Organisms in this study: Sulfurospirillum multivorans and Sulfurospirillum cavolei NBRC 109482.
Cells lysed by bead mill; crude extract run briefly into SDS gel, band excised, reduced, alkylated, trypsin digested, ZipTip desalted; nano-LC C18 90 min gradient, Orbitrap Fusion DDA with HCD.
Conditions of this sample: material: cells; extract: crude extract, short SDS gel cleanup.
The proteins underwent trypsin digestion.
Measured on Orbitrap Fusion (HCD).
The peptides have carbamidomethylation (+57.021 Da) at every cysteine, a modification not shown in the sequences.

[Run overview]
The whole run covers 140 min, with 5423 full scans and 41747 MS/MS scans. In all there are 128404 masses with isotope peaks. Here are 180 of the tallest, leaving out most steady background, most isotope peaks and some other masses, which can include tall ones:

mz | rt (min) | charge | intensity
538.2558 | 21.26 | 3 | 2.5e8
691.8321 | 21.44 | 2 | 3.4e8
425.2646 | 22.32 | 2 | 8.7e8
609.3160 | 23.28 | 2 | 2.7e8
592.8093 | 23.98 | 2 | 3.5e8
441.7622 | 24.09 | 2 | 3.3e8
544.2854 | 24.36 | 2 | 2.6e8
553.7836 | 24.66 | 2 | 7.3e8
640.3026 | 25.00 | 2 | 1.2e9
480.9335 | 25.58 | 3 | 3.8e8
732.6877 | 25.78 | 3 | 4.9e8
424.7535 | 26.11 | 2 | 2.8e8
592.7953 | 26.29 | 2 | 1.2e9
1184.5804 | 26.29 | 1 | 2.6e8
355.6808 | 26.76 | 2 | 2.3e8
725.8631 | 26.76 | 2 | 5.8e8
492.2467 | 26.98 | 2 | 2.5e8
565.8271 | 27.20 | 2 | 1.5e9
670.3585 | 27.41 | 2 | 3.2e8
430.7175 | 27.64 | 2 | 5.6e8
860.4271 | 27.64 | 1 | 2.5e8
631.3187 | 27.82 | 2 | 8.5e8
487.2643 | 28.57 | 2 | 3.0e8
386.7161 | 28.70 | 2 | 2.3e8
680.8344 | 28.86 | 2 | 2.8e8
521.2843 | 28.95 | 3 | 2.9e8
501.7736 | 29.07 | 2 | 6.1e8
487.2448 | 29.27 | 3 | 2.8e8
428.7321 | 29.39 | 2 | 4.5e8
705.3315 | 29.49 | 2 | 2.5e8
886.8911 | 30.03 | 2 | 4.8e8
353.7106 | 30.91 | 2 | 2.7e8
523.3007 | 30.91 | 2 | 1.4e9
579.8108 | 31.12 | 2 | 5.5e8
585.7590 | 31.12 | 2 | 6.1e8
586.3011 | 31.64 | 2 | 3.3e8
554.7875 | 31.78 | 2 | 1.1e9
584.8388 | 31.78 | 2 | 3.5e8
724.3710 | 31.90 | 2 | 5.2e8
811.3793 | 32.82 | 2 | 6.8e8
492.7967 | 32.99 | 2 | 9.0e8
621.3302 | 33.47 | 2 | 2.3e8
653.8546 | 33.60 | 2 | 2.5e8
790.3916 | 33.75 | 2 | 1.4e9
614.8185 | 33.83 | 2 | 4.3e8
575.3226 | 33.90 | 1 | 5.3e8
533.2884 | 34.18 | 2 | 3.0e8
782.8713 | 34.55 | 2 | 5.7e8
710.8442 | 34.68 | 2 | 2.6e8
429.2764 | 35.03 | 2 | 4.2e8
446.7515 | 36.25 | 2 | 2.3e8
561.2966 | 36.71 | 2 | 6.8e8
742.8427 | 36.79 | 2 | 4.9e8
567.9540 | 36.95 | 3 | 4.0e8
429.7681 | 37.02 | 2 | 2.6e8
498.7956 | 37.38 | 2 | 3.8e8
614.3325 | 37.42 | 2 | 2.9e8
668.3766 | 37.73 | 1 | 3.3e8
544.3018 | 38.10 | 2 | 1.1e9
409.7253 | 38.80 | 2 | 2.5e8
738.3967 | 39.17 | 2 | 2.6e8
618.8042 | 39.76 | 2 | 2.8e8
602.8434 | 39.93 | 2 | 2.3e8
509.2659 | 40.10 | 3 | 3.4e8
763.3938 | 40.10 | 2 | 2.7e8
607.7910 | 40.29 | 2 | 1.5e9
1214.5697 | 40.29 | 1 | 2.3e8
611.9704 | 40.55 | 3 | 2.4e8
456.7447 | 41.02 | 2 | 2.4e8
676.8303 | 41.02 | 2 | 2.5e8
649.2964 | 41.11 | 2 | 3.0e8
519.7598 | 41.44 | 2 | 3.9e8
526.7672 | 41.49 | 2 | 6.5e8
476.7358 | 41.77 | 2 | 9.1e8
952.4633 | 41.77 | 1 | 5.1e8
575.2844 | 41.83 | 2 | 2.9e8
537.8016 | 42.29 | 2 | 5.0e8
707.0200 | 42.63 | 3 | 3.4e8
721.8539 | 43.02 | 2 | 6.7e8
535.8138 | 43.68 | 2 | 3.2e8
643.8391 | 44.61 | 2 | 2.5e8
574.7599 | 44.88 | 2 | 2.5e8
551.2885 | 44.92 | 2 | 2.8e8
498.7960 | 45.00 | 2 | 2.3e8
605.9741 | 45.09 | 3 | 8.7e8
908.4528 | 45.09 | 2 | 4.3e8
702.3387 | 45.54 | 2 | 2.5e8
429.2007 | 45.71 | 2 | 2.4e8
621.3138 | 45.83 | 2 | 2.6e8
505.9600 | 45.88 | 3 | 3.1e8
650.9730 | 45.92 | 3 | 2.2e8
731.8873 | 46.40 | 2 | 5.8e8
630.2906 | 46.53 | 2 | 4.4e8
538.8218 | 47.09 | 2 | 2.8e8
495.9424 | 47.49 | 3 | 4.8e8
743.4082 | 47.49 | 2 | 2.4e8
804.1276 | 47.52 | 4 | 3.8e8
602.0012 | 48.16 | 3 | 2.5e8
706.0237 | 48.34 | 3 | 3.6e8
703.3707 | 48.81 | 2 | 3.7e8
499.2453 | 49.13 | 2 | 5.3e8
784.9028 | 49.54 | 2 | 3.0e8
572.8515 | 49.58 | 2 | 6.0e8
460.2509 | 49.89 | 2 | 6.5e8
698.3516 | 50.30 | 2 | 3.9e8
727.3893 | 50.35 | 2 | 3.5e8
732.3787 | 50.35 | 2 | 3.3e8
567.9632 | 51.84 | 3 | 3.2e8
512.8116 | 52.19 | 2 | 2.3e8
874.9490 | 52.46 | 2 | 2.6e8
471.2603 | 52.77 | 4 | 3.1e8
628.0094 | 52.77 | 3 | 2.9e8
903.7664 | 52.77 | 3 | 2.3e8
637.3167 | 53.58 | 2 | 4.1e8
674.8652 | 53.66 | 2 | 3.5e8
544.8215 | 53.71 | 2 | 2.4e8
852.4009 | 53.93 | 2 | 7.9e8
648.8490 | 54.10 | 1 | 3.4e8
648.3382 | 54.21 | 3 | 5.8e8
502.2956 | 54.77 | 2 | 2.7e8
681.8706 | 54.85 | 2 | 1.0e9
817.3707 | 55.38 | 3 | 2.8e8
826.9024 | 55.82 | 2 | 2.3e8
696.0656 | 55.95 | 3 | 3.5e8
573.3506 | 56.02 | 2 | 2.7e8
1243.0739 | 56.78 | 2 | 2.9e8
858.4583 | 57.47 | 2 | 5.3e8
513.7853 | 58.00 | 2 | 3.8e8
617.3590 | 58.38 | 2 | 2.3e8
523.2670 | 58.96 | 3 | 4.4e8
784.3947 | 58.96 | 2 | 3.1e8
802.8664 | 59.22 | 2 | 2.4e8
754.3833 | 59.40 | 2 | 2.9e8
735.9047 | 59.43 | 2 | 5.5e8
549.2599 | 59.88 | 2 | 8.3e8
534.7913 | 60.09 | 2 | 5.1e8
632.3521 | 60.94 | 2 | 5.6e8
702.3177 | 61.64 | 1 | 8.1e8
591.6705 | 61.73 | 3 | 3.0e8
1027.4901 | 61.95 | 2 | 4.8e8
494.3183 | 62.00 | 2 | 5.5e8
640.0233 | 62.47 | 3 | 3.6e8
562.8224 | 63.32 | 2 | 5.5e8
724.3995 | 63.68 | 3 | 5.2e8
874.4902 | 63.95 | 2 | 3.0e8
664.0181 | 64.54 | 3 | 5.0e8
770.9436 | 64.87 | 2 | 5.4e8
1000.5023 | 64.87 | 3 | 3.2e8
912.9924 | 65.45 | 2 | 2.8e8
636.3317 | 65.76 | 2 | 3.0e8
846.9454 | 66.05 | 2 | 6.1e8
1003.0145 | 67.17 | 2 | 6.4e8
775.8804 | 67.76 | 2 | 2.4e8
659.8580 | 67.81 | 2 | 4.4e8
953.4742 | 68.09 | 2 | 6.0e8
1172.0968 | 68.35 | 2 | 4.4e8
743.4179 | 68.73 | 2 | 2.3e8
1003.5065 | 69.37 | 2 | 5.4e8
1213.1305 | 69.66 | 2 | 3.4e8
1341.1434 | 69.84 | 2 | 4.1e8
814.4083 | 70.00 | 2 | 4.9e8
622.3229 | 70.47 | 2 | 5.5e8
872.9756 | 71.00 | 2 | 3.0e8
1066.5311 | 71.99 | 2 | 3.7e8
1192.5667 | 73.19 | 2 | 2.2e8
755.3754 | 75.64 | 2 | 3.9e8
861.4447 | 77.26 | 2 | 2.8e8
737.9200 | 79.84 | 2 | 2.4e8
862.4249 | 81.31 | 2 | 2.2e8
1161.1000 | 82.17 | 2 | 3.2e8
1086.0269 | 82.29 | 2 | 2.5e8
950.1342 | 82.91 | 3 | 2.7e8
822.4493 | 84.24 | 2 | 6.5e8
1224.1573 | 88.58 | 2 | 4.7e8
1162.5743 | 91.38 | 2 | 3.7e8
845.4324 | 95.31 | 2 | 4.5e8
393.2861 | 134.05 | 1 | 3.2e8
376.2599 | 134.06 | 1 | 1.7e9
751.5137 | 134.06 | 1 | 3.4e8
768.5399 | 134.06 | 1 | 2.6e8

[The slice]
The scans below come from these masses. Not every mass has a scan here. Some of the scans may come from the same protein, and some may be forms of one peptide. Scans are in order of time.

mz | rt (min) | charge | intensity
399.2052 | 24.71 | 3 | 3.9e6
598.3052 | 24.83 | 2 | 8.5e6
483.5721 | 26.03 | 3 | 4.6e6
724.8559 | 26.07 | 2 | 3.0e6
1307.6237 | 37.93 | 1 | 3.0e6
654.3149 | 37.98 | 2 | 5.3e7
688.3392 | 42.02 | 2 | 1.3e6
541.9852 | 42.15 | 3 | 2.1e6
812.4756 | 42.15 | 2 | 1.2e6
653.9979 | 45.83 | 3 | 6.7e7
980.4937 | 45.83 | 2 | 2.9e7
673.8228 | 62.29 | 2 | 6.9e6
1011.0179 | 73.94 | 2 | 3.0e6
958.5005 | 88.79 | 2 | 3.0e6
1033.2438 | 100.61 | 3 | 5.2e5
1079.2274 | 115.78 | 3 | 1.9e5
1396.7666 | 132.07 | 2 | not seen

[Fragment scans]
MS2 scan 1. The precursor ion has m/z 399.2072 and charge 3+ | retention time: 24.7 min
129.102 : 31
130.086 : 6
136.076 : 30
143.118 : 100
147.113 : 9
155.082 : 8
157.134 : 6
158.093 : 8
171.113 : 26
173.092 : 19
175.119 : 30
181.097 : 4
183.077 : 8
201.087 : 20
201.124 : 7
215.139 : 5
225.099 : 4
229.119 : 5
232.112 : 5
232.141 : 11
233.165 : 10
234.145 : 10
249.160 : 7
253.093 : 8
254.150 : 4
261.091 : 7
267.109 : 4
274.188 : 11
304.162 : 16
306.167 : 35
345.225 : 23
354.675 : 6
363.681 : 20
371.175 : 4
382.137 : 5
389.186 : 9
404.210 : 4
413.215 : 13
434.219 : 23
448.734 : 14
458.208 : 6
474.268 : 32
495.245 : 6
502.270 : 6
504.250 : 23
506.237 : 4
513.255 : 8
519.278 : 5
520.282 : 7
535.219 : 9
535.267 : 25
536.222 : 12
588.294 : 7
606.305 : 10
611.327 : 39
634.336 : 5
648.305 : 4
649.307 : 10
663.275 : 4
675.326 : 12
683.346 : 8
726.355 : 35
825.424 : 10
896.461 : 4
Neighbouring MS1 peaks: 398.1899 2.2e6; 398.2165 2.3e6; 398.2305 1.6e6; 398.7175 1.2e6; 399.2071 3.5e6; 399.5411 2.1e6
Interpreted peaks:
143.118,a2
158.093,y1-NH3
171.113,b2
173.092,int. EA-CO
175.119,y1
183.077,int. EA-H2O
201.087,int. EA
201.124,int. VE-CO
225.099,int. DH-CO
229.119,int. VE
232.141,y2
253.093,int. DH
267.109,int. HE
306.167,y5++
345.225,y3
354.675,y6-H2O++
363.681,y6++
382.137,int. DHE
404.210,y7-H2O++
413.215,y7++
448.734,y8++
474.268,y4
504.250,y9-H2O++
513.255,y9++
611.327,y5
726.355,y6
825.424,y7
896.461,y8
Assignment: AVEAVDHELGR (secure)
Source protein: 2,3-bisphosphoglycerate-independent phosphoglycerate mutase (gpmI, A0AA86AP14)

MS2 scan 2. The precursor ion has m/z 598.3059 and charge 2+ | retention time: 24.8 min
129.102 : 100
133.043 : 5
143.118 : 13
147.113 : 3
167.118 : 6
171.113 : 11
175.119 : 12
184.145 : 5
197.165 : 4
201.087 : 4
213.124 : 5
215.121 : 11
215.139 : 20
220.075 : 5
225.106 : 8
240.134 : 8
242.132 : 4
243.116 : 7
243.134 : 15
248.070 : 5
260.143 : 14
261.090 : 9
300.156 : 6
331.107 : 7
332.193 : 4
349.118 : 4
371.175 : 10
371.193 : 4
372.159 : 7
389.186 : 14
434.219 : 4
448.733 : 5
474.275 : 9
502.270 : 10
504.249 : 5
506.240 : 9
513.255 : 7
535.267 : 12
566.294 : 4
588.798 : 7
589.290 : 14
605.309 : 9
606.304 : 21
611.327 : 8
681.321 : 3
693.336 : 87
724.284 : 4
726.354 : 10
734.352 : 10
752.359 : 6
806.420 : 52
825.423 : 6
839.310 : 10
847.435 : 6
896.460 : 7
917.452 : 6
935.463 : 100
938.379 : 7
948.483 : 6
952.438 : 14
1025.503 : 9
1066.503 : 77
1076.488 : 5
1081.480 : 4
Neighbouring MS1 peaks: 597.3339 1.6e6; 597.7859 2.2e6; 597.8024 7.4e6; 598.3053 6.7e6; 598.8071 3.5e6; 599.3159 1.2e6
The same neutral mass as scan 1, at another charge and at about the same time. Recurring here: that scan's b2, y1, y5, y6, y7, y8, y8++ and y9++.
Interpreted peaks:
143.118,a2
171.113,b2
175.119,y1
300.156,b3
371.193,b4
448.733,y8++
504.249,y9-H2O++
513.255,y9++
611.327,y5
726.354,y6
825.423,y7
896.460,y8
1025.503,y9
Assignment: AVEAVDHELGR (probable)
Source protein: 2,3-bisphosphoglycerate-independent phosphoglycerate mutase (gpmI, A0AA86AP14)
Probably mixed in: KMEISATCVR, charge 2, m/z 597.80; its peaks: b2 260.143, b3 389.186, y3 434.219, b4 502.270, y4 535.267, y5 606.304, y6 693.336, y7 806.420, y8 935.463, y9 1066.503

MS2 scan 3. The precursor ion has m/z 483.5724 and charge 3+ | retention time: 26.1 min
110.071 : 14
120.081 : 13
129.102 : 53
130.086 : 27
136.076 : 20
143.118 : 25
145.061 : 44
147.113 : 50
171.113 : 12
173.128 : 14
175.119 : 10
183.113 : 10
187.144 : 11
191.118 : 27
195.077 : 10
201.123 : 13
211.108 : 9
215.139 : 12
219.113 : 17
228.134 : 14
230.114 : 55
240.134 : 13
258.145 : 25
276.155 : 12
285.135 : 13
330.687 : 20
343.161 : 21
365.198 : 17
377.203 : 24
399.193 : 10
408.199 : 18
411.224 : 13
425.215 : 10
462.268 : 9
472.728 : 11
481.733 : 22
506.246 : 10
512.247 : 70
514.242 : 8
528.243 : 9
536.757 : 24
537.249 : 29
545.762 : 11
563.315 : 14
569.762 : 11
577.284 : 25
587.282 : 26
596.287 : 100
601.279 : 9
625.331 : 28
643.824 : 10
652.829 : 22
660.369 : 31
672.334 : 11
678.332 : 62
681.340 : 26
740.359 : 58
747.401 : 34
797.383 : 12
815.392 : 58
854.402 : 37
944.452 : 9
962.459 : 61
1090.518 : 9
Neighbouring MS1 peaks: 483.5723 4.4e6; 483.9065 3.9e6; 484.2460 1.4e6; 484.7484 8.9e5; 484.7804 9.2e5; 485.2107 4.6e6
Interpreted peaks:
110.071,H immonium
120.081,F immonium
129.102,y1-H2O
130.086,y1-NH3
143.118,int. GL-CO
145.061,b2
147.113,y1
171.113,int. GL
187.144,int. LT-CO
215.139,int. LT
230.114,int. TQ
240.134,b3-H2O
258.145,b3
276.155,y2
285.135,int. FH
377.203,y3
399.193,y7-H2O++
408.199,y7++
472.728,y8-H2O++
481.733,y8++
506.246,y4
514.242,int. TQFH
528.243,b10-NH3++
536.757,b10++
537.249,y9-NH3++
545.762,y9++
577.284,y5
587.282,b11++
596.287,y10++
643.824,y11-H2O++
652.829,y11++
672.334,y12-H2O++
678.332,y6
681.340,y12++
797.383,y7-H2O
815.392,y7
944.452,y8-H2O
962.459,y8
1090.518,y9
Assignment: SGLTQFHTAETEK (secure)
Source protein: 2,3-bisphosphoglycerate-independent phosphoglycerate mutase (gpmI, A0AA86AP14)
Probably mixed in: LNDISYSR, charge 2, m/z 484.25; its peaks: y1 175.119, b2 228.134, b3 343.161, y3 425.215, y4 512.247, y5 625.331, y6 740.359, y7 854.402

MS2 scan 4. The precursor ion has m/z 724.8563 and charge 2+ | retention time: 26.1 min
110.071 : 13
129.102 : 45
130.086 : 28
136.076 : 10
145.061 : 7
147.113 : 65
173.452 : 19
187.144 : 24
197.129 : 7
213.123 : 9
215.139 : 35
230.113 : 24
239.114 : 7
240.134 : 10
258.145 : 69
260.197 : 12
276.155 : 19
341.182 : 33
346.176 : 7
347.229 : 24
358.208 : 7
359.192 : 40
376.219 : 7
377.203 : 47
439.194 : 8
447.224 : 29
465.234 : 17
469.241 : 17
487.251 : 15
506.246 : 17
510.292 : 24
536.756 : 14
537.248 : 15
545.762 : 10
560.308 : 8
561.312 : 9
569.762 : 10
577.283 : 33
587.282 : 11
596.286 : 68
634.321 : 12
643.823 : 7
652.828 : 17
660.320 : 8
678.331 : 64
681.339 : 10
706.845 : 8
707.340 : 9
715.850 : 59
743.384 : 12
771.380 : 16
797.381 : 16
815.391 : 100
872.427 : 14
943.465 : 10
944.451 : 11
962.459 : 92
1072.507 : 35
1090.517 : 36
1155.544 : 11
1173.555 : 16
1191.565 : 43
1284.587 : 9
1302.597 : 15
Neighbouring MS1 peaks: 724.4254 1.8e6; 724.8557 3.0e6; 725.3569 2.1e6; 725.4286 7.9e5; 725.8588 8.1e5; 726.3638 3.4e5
The same neutral mass as scan 3, in a different charge state and at about the same time. Recurring here: scan 3's y6, y7, y8, y9, y9++, y10++, y11++ and y12++.
Interpreted peaks:
110.071,H immonium
129.102,y1-H2O
130.086,y1-NH3
145.061,b2
147.113,y1
187.144,int. LT-CO
197.129,int. LT-H2O
215.139,int. LT
230.113,int. TQ
239.114,int. HT
240.134,b3-H2O
258.145,b3
276.155,y2
341.182,b4-H2O
359.192,b4
377.203,y3
439.194,int. HTAE
469.241,b5-H2O
487.251,b5
506.246,y4
536.756,b10++
537.248,y9-NH3++
545.762,y9++
577.283,y5
587.282,b11++
596.286,y10++
634.321,b6
643.823,y11-H2O++
652.828,y11++
660.320,y6-H2O
678.331,y6
681.339,y12++
715.850,precursor-H2O++
743.384,a7
771.380,b7
797.381,y7-H2O
815.391,y7
872.427,b8
943.465,b9
944.451,y8-H2O
962.459,y8
1072.507,b10
1090.517,y9
1155.544,b11-H2O
1173.555,b11
1191.565,y10
1284.587,b12-H2O
1302.597,b12
Assignment: SGLTQFHTAETEK (secure)
Source protein: 2,3-bisphosphoglycerate-independent phosphoglycerate mutase (gpmI, A0AA86AP14)

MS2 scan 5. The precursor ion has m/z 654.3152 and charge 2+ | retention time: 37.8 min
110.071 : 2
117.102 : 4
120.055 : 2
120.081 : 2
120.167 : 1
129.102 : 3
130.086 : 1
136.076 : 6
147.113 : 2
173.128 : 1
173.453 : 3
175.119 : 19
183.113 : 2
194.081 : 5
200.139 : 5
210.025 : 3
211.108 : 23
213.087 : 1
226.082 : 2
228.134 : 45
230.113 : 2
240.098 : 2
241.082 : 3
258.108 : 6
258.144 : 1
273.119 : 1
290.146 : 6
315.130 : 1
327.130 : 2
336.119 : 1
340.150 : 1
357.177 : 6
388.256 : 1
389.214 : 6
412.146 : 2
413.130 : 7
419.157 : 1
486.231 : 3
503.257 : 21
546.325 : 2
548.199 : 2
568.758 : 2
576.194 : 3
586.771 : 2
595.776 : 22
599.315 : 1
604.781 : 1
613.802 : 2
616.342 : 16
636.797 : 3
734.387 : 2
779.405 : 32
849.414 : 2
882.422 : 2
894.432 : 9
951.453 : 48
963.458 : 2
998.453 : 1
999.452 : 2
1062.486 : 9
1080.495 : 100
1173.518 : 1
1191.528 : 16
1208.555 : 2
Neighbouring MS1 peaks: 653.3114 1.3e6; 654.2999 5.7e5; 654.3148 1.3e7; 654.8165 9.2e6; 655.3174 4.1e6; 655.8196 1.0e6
Interpreted peaks:
136.076,Y immonium
175.119,y1
200.139,a2
211.108,b2-NH3
228.134,b2
230.113,int. QE-CO
240.098,int. QE-H2O
258.108,int. QE
273.119,y2-NH3
290.146,y2
315.130,int. QEG
336.119,int. GDY
340.150,b3-NH3
357.177,b3
389.214,y3
486.231,y4-NH3
503.257,y4
595.776,y10-H2O++
599.315,y5-NH3
604.781,y10++
616.342,y5
779.405,y6
894.432,y7
951.453,y8
1062.486,y9-H2O
1080.495,y9
1191.528,y10-NH3
1208.555,y10
Assignment: VQEGDYLNVDR (secure)
Source protein: Large ribosomal subunit protein bL21 (rplU, A0AA86DXE5)

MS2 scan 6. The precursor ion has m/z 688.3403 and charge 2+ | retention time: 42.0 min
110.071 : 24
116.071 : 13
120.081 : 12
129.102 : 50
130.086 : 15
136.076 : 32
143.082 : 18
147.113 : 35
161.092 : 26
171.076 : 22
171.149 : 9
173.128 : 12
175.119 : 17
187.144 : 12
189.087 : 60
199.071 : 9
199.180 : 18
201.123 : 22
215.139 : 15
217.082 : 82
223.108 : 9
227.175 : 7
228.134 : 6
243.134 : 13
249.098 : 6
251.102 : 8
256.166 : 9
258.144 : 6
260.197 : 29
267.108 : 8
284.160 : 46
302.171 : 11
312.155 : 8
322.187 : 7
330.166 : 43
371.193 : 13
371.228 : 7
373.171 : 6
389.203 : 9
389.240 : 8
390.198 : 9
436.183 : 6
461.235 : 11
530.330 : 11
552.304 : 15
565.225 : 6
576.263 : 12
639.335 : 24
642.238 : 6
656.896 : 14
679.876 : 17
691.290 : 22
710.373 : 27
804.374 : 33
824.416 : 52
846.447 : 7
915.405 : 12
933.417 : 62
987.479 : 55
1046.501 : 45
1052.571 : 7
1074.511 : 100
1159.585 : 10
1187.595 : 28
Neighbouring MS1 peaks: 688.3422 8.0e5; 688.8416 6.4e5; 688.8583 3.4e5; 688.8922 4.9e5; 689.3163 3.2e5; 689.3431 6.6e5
Interpreted peaks:
129.102,y1-H2O
130.086,y1-NH3
136.076,Y immonium
147.113,y1
161.092,a2
171.076,b2-H2O
173.128,int. LS-CO
187.144,int. TL-CO
189.087,b2
201.123,int. LS
215.139,int. TL
223.108,int. SY-CO
243.134,int. EL
251.102,int. SY
260.197,y2
284.160,b3-H2O
302.171,b3
371.193,b4-H2O
371.228,y3-H2O
389.203,b4
389.240,y3
436.183,int. SYNA
552.304,y4
639.335,y5
710.373,y6
824.416,y7
987.479,y8
1074.511,y9
1187.595,y10
Assignment: STLSYNASYELK (secure)
Source protein: PepT family ABC transporter, ATPase (SMUL_2304, A0AA86E386)

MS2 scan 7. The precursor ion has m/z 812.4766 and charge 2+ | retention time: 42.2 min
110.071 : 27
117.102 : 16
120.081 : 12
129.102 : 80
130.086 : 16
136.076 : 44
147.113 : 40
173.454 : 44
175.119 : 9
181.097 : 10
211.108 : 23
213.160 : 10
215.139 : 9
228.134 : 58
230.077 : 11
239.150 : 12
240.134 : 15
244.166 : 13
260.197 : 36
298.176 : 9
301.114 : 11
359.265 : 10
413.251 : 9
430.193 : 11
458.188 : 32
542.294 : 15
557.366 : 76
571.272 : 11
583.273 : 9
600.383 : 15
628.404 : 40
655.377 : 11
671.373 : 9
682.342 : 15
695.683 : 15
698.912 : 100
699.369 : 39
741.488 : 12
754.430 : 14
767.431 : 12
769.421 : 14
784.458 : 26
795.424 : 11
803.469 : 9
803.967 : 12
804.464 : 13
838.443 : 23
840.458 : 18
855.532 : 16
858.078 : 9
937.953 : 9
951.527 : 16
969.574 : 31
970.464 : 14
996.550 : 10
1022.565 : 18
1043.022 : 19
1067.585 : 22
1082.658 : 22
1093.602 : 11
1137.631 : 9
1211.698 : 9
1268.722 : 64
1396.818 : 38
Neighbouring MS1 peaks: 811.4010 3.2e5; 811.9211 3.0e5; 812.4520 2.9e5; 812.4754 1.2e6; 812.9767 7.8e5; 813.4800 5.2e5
Interpreted peaks:
129.102,y1-H2O
130.086,y1-NH3
147.113,y1
211.108,b2-NH3
213.160,int. VL
228.134,b2
260.197,y2
298.176,int. PTV
359.265,y3
413.251,b4
542.294,b5
557.366,y5
628.404,y6
655.377,b6
698.912,y13++
741.488,y7
754.430,y14-NH3++
769.421,b7
803.469,precursor-H2O++
803.967,precursor-NH3++
804.464,precursor-NH3++ isotope
855.532,y8
969.574,y9
996.550,b9
1067.585,b10
1082.658,y10
1211.698,y11
1268.722,y12
1396.818,y13
Assignment: VQKGELNNIAPTVLK (secure)
Source protein: 2,3-bisphosphoglycerate-independent phosphoglycerate mutase (gpmI, A0AA86AP14)

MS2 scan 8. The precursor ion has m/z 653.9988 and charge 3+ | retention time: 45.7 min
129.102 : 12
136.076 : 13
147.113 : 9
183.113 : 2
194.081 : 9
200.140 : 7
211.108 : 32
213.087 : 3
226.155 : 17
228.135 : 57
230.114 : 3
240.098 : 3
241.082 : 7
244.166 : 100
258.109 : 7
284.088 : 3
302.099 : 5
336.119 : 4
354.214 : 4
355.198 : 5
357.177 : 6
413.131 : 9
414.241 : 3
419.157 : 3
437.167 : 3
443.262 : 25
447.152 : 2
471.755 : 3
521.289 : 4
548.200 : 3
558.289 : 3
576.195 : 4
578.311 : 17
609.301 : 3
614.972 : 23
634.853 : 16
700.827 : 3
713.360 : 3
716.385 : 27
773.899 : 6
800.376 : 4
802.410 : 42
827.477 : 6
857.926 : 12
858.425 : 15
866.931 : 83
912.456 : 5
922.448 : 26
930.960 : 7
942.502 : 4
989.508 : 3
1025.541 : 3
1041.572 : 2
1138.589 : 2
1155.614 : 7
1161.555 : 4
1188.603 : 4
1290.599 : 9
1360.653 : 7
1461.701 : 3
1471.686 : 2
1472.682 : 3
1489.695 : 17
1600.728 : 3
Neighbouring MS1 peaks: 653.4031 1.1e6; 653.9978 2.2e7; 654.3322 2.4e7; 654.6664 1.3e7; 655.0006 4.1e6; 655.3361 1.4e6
Relative to scan 5, this peptide measures about 652.36 Da heavier. The peaks in common include scan 5's b2 and b3. Shifted by that mass, divided by the ion's charge: scan 5's y1 to 827.477 (y7 here), y2 to 942.502 (y8 here), y3 to 1041.572 (y9 here), y4 to 1155.614 (y10 here), y10++ to 930.960 (y16++ here).
Interpreted peaks:
129.102,y1-H2O
136.076,Y immonium
147.113,y1
200.140,a2
211.108,b2-NH3
226.155,y2-H2O
228.135,b2
230.114,int. QE-CO
240.098,int. QE-H2O
244.166,y2
258.109,int. QE
284.088,int. EGD-H2O
302.099,int. EGD
336.119,int. GDY
354.214,y3-H2O
355.198,y3-NH3
357.177,b3
414.241,y7++
443.262,y4
471.755,y8++
521.289,y9++
558.289,y5
578.311,y10++
634.853,y11++
716.385,y12++
773.899,y13++
802.410,y14++
827.477,y7
857.926,y15-H2O++
858.425,y15-NH3++
866.931,y15++
922.448,y16-NH3++
930.960,y16++
942.502,y8
1041.572,y9
1138.589,y10-NH3
1155.614,y10
Assignment: VQEGDYLNVDRLDAQPK (secure)
Source protein: Large ribosomal subunit protein bL21 (rplU, A0AA86DXE5)

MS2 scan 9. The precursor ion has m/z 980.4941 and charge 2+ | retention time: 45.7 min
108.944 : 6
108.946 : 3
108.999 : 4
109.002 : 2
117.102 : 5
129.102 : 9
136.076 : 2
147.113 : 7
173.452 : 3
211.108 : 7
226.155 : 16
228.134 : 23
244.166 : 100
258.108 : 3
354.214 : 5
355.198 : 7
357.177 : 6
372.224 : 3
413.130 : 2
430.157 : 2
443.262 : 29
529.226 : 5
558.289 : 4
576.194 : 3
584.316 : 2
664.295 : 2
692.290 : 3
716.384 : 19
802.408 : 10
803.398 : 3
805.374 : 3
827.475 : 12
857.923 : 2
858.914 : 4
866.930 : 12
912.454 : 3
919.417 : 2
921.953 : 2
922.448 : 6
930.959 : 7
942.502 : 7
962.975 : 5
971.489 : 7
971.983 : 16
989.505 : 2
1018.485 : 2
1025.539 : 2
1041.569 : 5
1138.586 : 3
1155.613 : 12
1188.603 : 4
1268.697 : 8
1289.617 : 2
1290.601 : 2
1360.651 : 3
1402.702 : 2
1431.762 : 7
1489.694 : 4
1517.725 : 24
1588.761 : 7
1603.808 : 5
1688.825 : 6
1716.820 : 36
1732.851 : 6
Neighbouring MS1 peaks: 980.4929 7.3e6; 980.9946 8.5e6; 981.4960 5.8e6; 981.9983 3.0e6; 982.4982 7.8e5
Same neutral mass as scan 8, in a different charge state and at about the same time. Shared peaks include scan 8's y7, y8, y9, y10, y12++, y14++, y15++ and y16++.
Interpreted peaks:
129.102,y1-H2O
136.076,Y immonium
147.113,y1
211.108,b2-NH3
226.155,y2-H2O
228.134,b2
244.166,y2
258.108,int. QE
354.214,y3-H2O
355.198,y3-NH3
357.177,b3
372.224,y3
430.157,int. QEGD
443.262,y4
529.226,b5
558.289,y5
664.295,a6
692.290,b6
716.384,y12++
802.408,y14++
805.374,b7
827.475,y7
857.923,y15-H2O++
858.914,b15++
866.930,y15++
919.417,b8
921.953,y16-H2O++
922.448,y16-NH3++
930.959,y16++
942.502,y8
971.489,precursor-H2O++
971.983,precursor-NH3++
1018.485,b9
1041.569,y9
1138.586,y10-NH3
1155.613,y10
1268.697,y11
1289.617,b11
1402.702,b12
1431.762,y12
1517.725,b13
1588.761,b14
1603.808,y14
1688.825,a15
1716.820,b15
1732.851,y15
Assignment: VQEGDYLNVDRLDAQPK (secure)
Source protein: Large ribosomal subunit protein bL21 (rplU, A0AA86DXE5)

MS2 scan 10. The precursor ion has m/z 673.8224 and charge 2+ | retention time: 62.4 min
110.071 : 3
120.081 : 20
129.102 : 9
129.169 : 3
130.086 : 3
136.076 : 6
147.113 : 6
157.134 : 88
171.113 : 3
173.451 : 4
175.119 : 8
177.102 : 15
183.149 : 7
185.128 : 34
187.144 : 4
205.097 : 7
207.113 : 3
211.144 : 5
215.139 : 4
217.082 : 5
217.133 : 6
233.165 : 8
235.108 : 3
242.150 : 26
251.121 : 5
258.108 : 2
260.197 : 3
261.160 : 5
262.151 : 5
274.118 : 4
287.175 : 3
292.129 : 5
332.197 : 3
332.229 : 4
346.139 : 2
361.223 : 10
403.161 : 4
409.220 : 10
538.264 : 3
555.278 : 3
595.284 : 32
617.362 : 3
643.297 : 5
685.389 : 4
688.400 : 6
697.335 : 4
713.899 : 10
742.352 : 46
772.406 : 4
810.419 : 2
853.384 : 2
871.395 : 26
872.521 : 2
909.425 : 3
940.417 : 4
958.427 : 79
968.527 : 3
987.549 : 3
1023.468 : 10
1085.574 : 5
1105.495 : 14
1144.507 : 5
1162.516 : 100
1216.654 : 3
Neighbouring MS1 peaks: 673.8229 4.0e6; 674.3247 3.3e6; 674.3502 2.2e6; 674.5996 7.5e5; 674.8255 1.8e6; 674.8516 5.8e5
Interpreted peaks:
120.081,F immonium
157.134,a2
171.113,int. IG
175.119,y1
177.102,int. GF-CO
185.128,b2
205.097,int. GF
207.113,int. FS-CO
217.082,int. SE
235.108,int. FS
242.150,b3
262.151,y2
274.118,int. GFS-H2O
292.129,int. GFS
409.220,y3
538.264,y4
595.284,y5
742.352,y6
853.384,y7-H2O
871.395,y7
940.417,y8-H2O
958.427,y8
1105.495,y9
1144.507,y10-H2O
1162.516,y10
Assignment: AIGFSEFGEFSR (secure)
Source protein: 2,3-bisphosphoglycerate-independent phosphoglycerate mutase (gpmI, A0AA86AP14)

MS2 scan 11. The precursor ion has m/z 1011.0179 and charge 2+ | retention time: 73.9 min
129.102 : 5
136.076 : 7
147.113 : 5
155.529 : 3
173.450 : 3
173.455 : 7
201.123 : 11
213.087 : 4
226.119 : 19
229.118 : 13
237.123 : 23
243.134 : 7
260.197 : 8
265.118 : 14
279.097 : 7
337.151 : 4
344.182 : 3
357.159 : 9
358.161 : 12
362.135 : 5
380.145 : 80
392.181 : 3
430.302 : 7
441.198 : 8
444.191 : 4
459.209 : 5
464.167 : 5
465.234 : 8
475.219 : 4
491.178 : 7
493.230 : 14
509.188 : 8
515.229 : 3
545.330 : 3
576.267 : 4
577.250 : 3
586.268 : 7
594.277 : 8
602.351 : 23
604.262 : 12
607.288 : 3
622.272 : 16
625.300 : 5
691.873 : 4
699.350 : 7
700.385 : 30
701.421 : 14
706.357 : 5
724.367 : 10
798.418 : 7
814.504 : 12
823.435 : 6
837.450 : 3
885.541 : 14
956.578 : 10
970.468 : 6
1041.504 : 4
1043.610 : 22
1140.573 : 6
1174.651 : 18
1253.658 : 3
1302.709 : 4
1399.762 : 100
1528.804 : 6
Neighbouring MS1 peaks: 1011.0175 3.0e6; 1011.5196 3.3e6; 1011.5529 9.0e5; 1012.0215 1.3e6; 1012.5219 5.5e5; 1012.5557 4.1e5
Interpreted peaks:
129.102,y1-H2O
136.076,Y immonium
147.113,y1
201.123,int. DL-CO
226.119,int. PQ
229.118,int. DL
237.123,a2
243.134,int. LE
260.197,y2
265.118,b2
279.097,int. YD
357.159,int. PQM
358.161,int. DLE
362.135,b3-H2O
380.145,b3
392.181,int. YDL
430.302,y4
444.191,int. PQMS
465.234,a4
475.219,b4-H2O
493.230,b4
515.229,int. PQMSA
545.330,y5
586.268,int. PQMSAA
594.277,a5
602.351,y6
604.262,b5-H2O
622.272,b5
691.873,y14-NH3++
700.385,y14++
701.421,y7
814.504,y8
885.541,y9
956.578,y10
1043.610,y11
1174.651,y12
1302.709,y13
1399.762,y14
1528.804,y15
Assignment: TYDLEPQMSAALVGDAVLK (secure)
Source protein: 2,3-bisphosphoglycerate-independent phosphoglycerate mutase (gpmI, A0AA86AP14)

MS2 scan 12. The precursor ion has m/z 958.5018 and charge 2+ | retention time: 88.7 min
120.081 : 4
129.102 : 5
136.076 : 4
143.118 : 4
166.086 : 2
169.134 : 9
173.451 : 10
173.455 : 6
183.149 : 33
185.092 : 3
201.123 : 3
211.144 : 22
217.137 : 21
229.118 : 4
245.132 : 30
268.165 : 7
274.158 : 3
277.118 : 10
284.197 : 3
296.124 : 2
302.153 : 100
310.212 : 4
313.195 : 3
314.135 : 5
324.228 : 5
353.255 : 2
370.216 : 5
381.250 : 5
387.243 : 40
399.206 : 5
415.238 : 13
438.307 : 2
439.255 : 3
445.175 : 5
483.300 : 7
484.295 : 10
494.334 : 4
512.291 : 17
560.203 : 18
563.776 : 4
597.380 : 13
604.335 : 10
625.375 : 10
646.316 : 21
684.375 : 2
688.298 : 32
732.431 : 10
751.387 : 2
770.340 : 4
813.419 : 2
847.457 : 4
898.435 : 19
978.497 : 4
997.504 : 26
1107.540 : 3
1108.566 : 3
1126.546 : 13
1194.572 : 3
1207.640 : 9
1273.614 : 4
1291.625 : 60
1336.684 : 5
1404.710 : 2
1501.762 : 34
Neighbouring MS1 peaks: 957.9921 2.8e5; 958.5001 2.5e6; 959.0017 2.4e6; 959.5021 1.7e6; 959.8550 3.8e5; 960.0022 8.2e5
Interpreted peaks:
120.081,F immonium
166.086,y1
183.149,int. LP-CO
185.092,int. PS
201.123,int. VE-CO
211.144,int. LP
217.137,a2
229.118,int. VE
245.132,b2
268.165,int. GLP
274.158,a3
277.118,y2-H2O
296.124,int. PSE-H2O
302.153,b3
310.212,int. PLV
314.135,int. PSE
324.228,int. LPI
381.250,int. GLPI
387.243,a4
399.206,int. MGLP
415.238,b4
438.307,int. KPLV
439.255,int. PLVE
445.175,int. PSEM
484.295,a5
512.291,b5
560.203,int. PSEMD
597.380,a6
604.335,y5
625.375,b6
646.316,y11++
688.298,int. PSEMDK
732.431,y6
751.387,y13++
847.457,y7
978.497,y8
1107.540,y9
1194.572,y10
1273.614,y11-H2O
1291.625,y11
1404.710,y12
1501.762,y13
Assignment: LMGLPIPSEMDKPLVEF (secure)
Source protein: 2,3-bisphosphoglycerate-independent phosphoglycerate mutase (gpmI, A0AA86AP14)

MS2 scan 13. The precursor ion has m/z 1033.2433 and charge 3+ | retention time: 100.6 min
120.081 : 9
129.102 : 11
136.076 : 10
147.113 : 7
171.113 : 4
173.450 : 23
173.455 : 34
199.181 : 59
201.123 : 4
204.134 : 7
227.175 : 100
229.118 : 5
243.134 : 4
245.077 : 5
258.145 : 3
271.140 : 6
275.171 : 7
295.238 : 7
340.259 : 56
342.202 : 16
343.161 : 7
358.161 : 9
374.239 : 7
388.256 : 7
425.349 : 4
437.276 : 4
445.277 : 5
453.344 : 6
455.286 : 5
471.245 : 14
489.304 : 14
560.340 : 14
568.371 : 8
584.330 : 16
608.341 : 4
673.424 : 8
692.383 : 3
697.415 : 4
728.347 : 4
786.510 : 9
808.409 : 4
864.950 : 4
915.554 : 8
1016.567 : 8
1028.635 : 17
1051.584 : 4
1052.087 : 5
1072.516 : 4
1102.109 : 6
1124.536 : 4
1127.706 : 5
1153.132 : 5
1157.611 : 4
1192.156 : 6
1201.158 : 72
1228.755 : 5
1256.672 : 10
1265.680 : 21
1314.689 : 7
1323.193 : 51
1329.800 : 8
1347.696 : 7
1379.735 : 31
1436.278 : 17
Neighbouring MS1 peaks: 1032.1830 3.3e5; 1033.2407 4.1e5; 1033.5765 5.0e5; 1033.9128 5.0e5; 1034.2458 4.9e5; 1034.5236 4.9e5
Interpreted peaks:
129.102,y1-H2O
147.113,y1
199.181,a2
201.123,int. TV
227.175,b2
229.118,int. LD
243.134,int. LE
245.077,int. DE
258.145,y2-NH3
275.171,y2
340.259,b3
342.202,int. LLD
358.161,int. LDE
388.256,y3
425.349,a4
453.344,b4
455.286,int. LLLD
471.245,int. LLDE
489.304,y4
560.340,y5
568.371,b5
673.424,y6
697.415,b6
786.510,y7
915.554,y8
1028.635,y9
1051.584,y19++
1052.087,y19++ isotope
1102.109,y20++
1127.706,y10
1192.156,y22-H2O++
1201.158,y22++
1228.755,y11
1256.672,y23-H2O++
1265.680,y23++
1314.689,y24-NH3++
1323.193,y24++
1329.800,y12
1379.735,y25++
1436.278,y26++
Assignment: LLLLDEPTTALDEESKTTVLELIATLQK (secure)
Source protein: PepT family ABC transporter, ATPase (SMUL_2304, A0AA86E386)

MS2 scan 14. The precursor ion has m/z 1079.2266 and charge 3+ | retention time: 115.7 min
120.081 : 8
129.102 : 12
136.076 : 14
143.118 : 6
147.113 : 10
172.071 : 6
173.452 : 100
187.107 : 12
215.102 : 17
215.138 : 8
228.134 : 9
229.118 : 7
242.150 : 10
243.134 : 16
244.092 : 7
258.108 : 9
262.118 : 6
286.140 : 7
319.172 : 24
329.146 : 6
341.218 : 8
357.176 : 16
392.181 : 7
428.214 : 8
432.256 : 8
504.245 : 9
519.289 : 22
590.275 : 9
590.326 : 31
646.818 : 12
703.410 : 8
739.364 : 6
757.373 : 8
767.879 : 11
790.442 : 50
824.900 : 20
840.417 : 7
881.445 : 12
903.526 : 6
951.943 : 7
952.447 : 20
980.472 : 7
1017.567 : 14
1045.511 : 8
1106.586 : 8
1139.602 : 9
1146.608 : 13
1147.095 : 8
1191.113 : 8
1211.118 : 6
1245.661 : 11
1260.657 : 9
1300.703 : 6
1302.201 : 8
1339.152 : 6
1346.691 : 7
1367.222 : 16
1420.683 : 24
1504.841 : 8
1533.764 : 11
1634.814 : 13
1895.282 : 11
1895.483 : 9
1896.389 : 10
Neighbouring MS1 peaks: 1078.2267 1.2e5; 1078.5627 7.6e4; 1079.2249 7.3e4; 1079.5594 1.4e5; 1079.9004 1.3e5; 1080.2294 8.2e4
Interpreted peaks:
120.081,F immonium
187.107,a2
215.102,b2
286.140,int. SPT
319.172,y3
357.176,int. ENI
432.256,y4
519.289,y5
590.326,y6
703.410,y7
739.364,b8-H2O
757.373,b8
790.442,y8
840.417,b9-H2O
903.526,y9
1017.567,y10
1146.608,y11
1260.657,y12
1420.683,y13
1533.764,y14
1634.814,y15
Assignment: DVSPTSGITFLEQLLTICNENISIASISGR (secure)
Source protein: 2,3-bisphosphoglycerate-independent phosphoglycerate mutase (gpmI, A0AA86AP14)

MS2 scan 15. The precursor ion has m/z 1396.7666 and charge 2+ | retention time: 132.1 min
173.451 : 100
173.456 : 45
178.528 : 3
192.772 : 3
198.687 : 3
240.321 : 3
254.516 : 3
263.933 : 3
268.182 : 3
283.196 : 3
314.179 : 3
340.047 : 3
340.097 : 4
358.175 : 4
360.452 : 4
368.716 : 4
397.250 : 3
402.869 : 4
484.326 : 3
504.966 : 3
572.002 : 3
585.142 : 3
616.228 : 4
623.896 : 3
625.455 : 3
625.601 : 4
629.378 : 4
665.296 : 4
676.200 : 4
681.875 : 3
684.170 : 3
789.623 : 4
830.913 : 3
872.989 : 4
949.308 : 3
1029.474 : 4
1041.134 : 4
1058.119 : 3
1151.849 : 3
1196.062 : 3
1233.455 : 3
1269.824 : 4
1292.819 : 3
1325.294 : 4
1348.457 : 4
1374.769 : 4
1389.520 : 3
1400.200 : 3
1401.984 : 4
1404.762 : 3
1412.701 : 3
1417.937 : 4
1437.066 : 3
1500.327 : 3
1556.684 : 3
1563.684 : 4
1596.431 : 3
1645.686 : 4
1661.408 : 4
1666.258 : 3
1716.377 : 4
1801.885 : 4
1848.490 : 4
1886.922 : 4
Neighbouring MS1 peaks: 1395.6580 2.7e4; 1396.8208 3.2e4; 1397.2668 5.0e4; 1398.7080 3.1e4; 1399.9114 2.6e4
Interpreted peaks: no ion series assigned
Assignment: unassigned

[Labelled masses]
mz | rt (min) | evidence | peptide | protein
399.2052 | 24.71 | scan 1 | AVEAVDHELGR | gpmI
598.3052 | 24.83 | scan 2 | AVEAVDHELGR | gpmI
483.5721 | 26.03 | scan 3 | SGLTQFHTAETEK | gpmI
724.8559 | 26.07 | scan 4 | SGLTQFHTAETEK | gpmI
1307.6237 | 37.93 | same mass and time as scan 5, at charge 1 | VQEGDYLNVDR | rplU
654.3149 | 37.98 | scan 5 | VQEGDYLNVDR | rplU
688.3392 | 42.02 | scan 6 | STLSYNASYELK | PepT family ABC transporter, ATPase (A0AA86E386)
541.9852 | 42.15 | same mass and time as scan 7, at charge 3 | VQKGELNNIAPTVLK | gpmI
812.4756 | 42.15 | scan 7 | VQKGELNNIAPTVLK | gpmI
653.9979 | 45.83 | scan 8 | VQEGDYLNVDRLDAQPK | rplU
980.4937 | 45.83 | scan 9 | VQEGDYLNVDRLDAQPK | rplU
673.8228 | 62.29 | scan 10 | AIGFSEFGEFSR | gpmI
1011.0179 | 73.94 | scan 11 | TYDLEPQMSAALVGDAVLK | gpmI
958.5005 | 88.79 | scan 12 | LMGLPIPSEMDKPLVEF | gpmI
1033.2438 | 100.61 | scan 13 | LLLLDEPTTALDEESKTTVLELIATLQK | PepT family ABC transporter, ATPase (A0AA86E386)
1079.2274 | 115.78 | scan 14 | DVSPTSGITFLEQLLTICNENISIASISGR | gpmI
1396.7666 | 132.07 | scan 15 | unknown | -

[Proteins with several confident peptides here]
- Scans 1, 2, 3, 4, 7, 10, 11, 12 and 14: 7 peptides of 2,3-bisphosphoglycerate-independent phosphoglycerate mutase (gpmI, A0AA86AP14). These scans cover residues 151-180, 261-272, 311-323, 354-372, 403-413 and 465-496 of its 496 residues.
- Scans 5, 8 and 9: 2 peptides of Large ribosomal subunit protein bL21 (rplU, A0AA86DXE5). These scans cover residues 14-30 of its 102 residues.
- Scans 6 and 13: 2 peptides of PepT family ABC transporter, ATPase (SMUL_2304, A0AA86E386). These scans cover residues 55-66 and 140-167 of its 231 residues.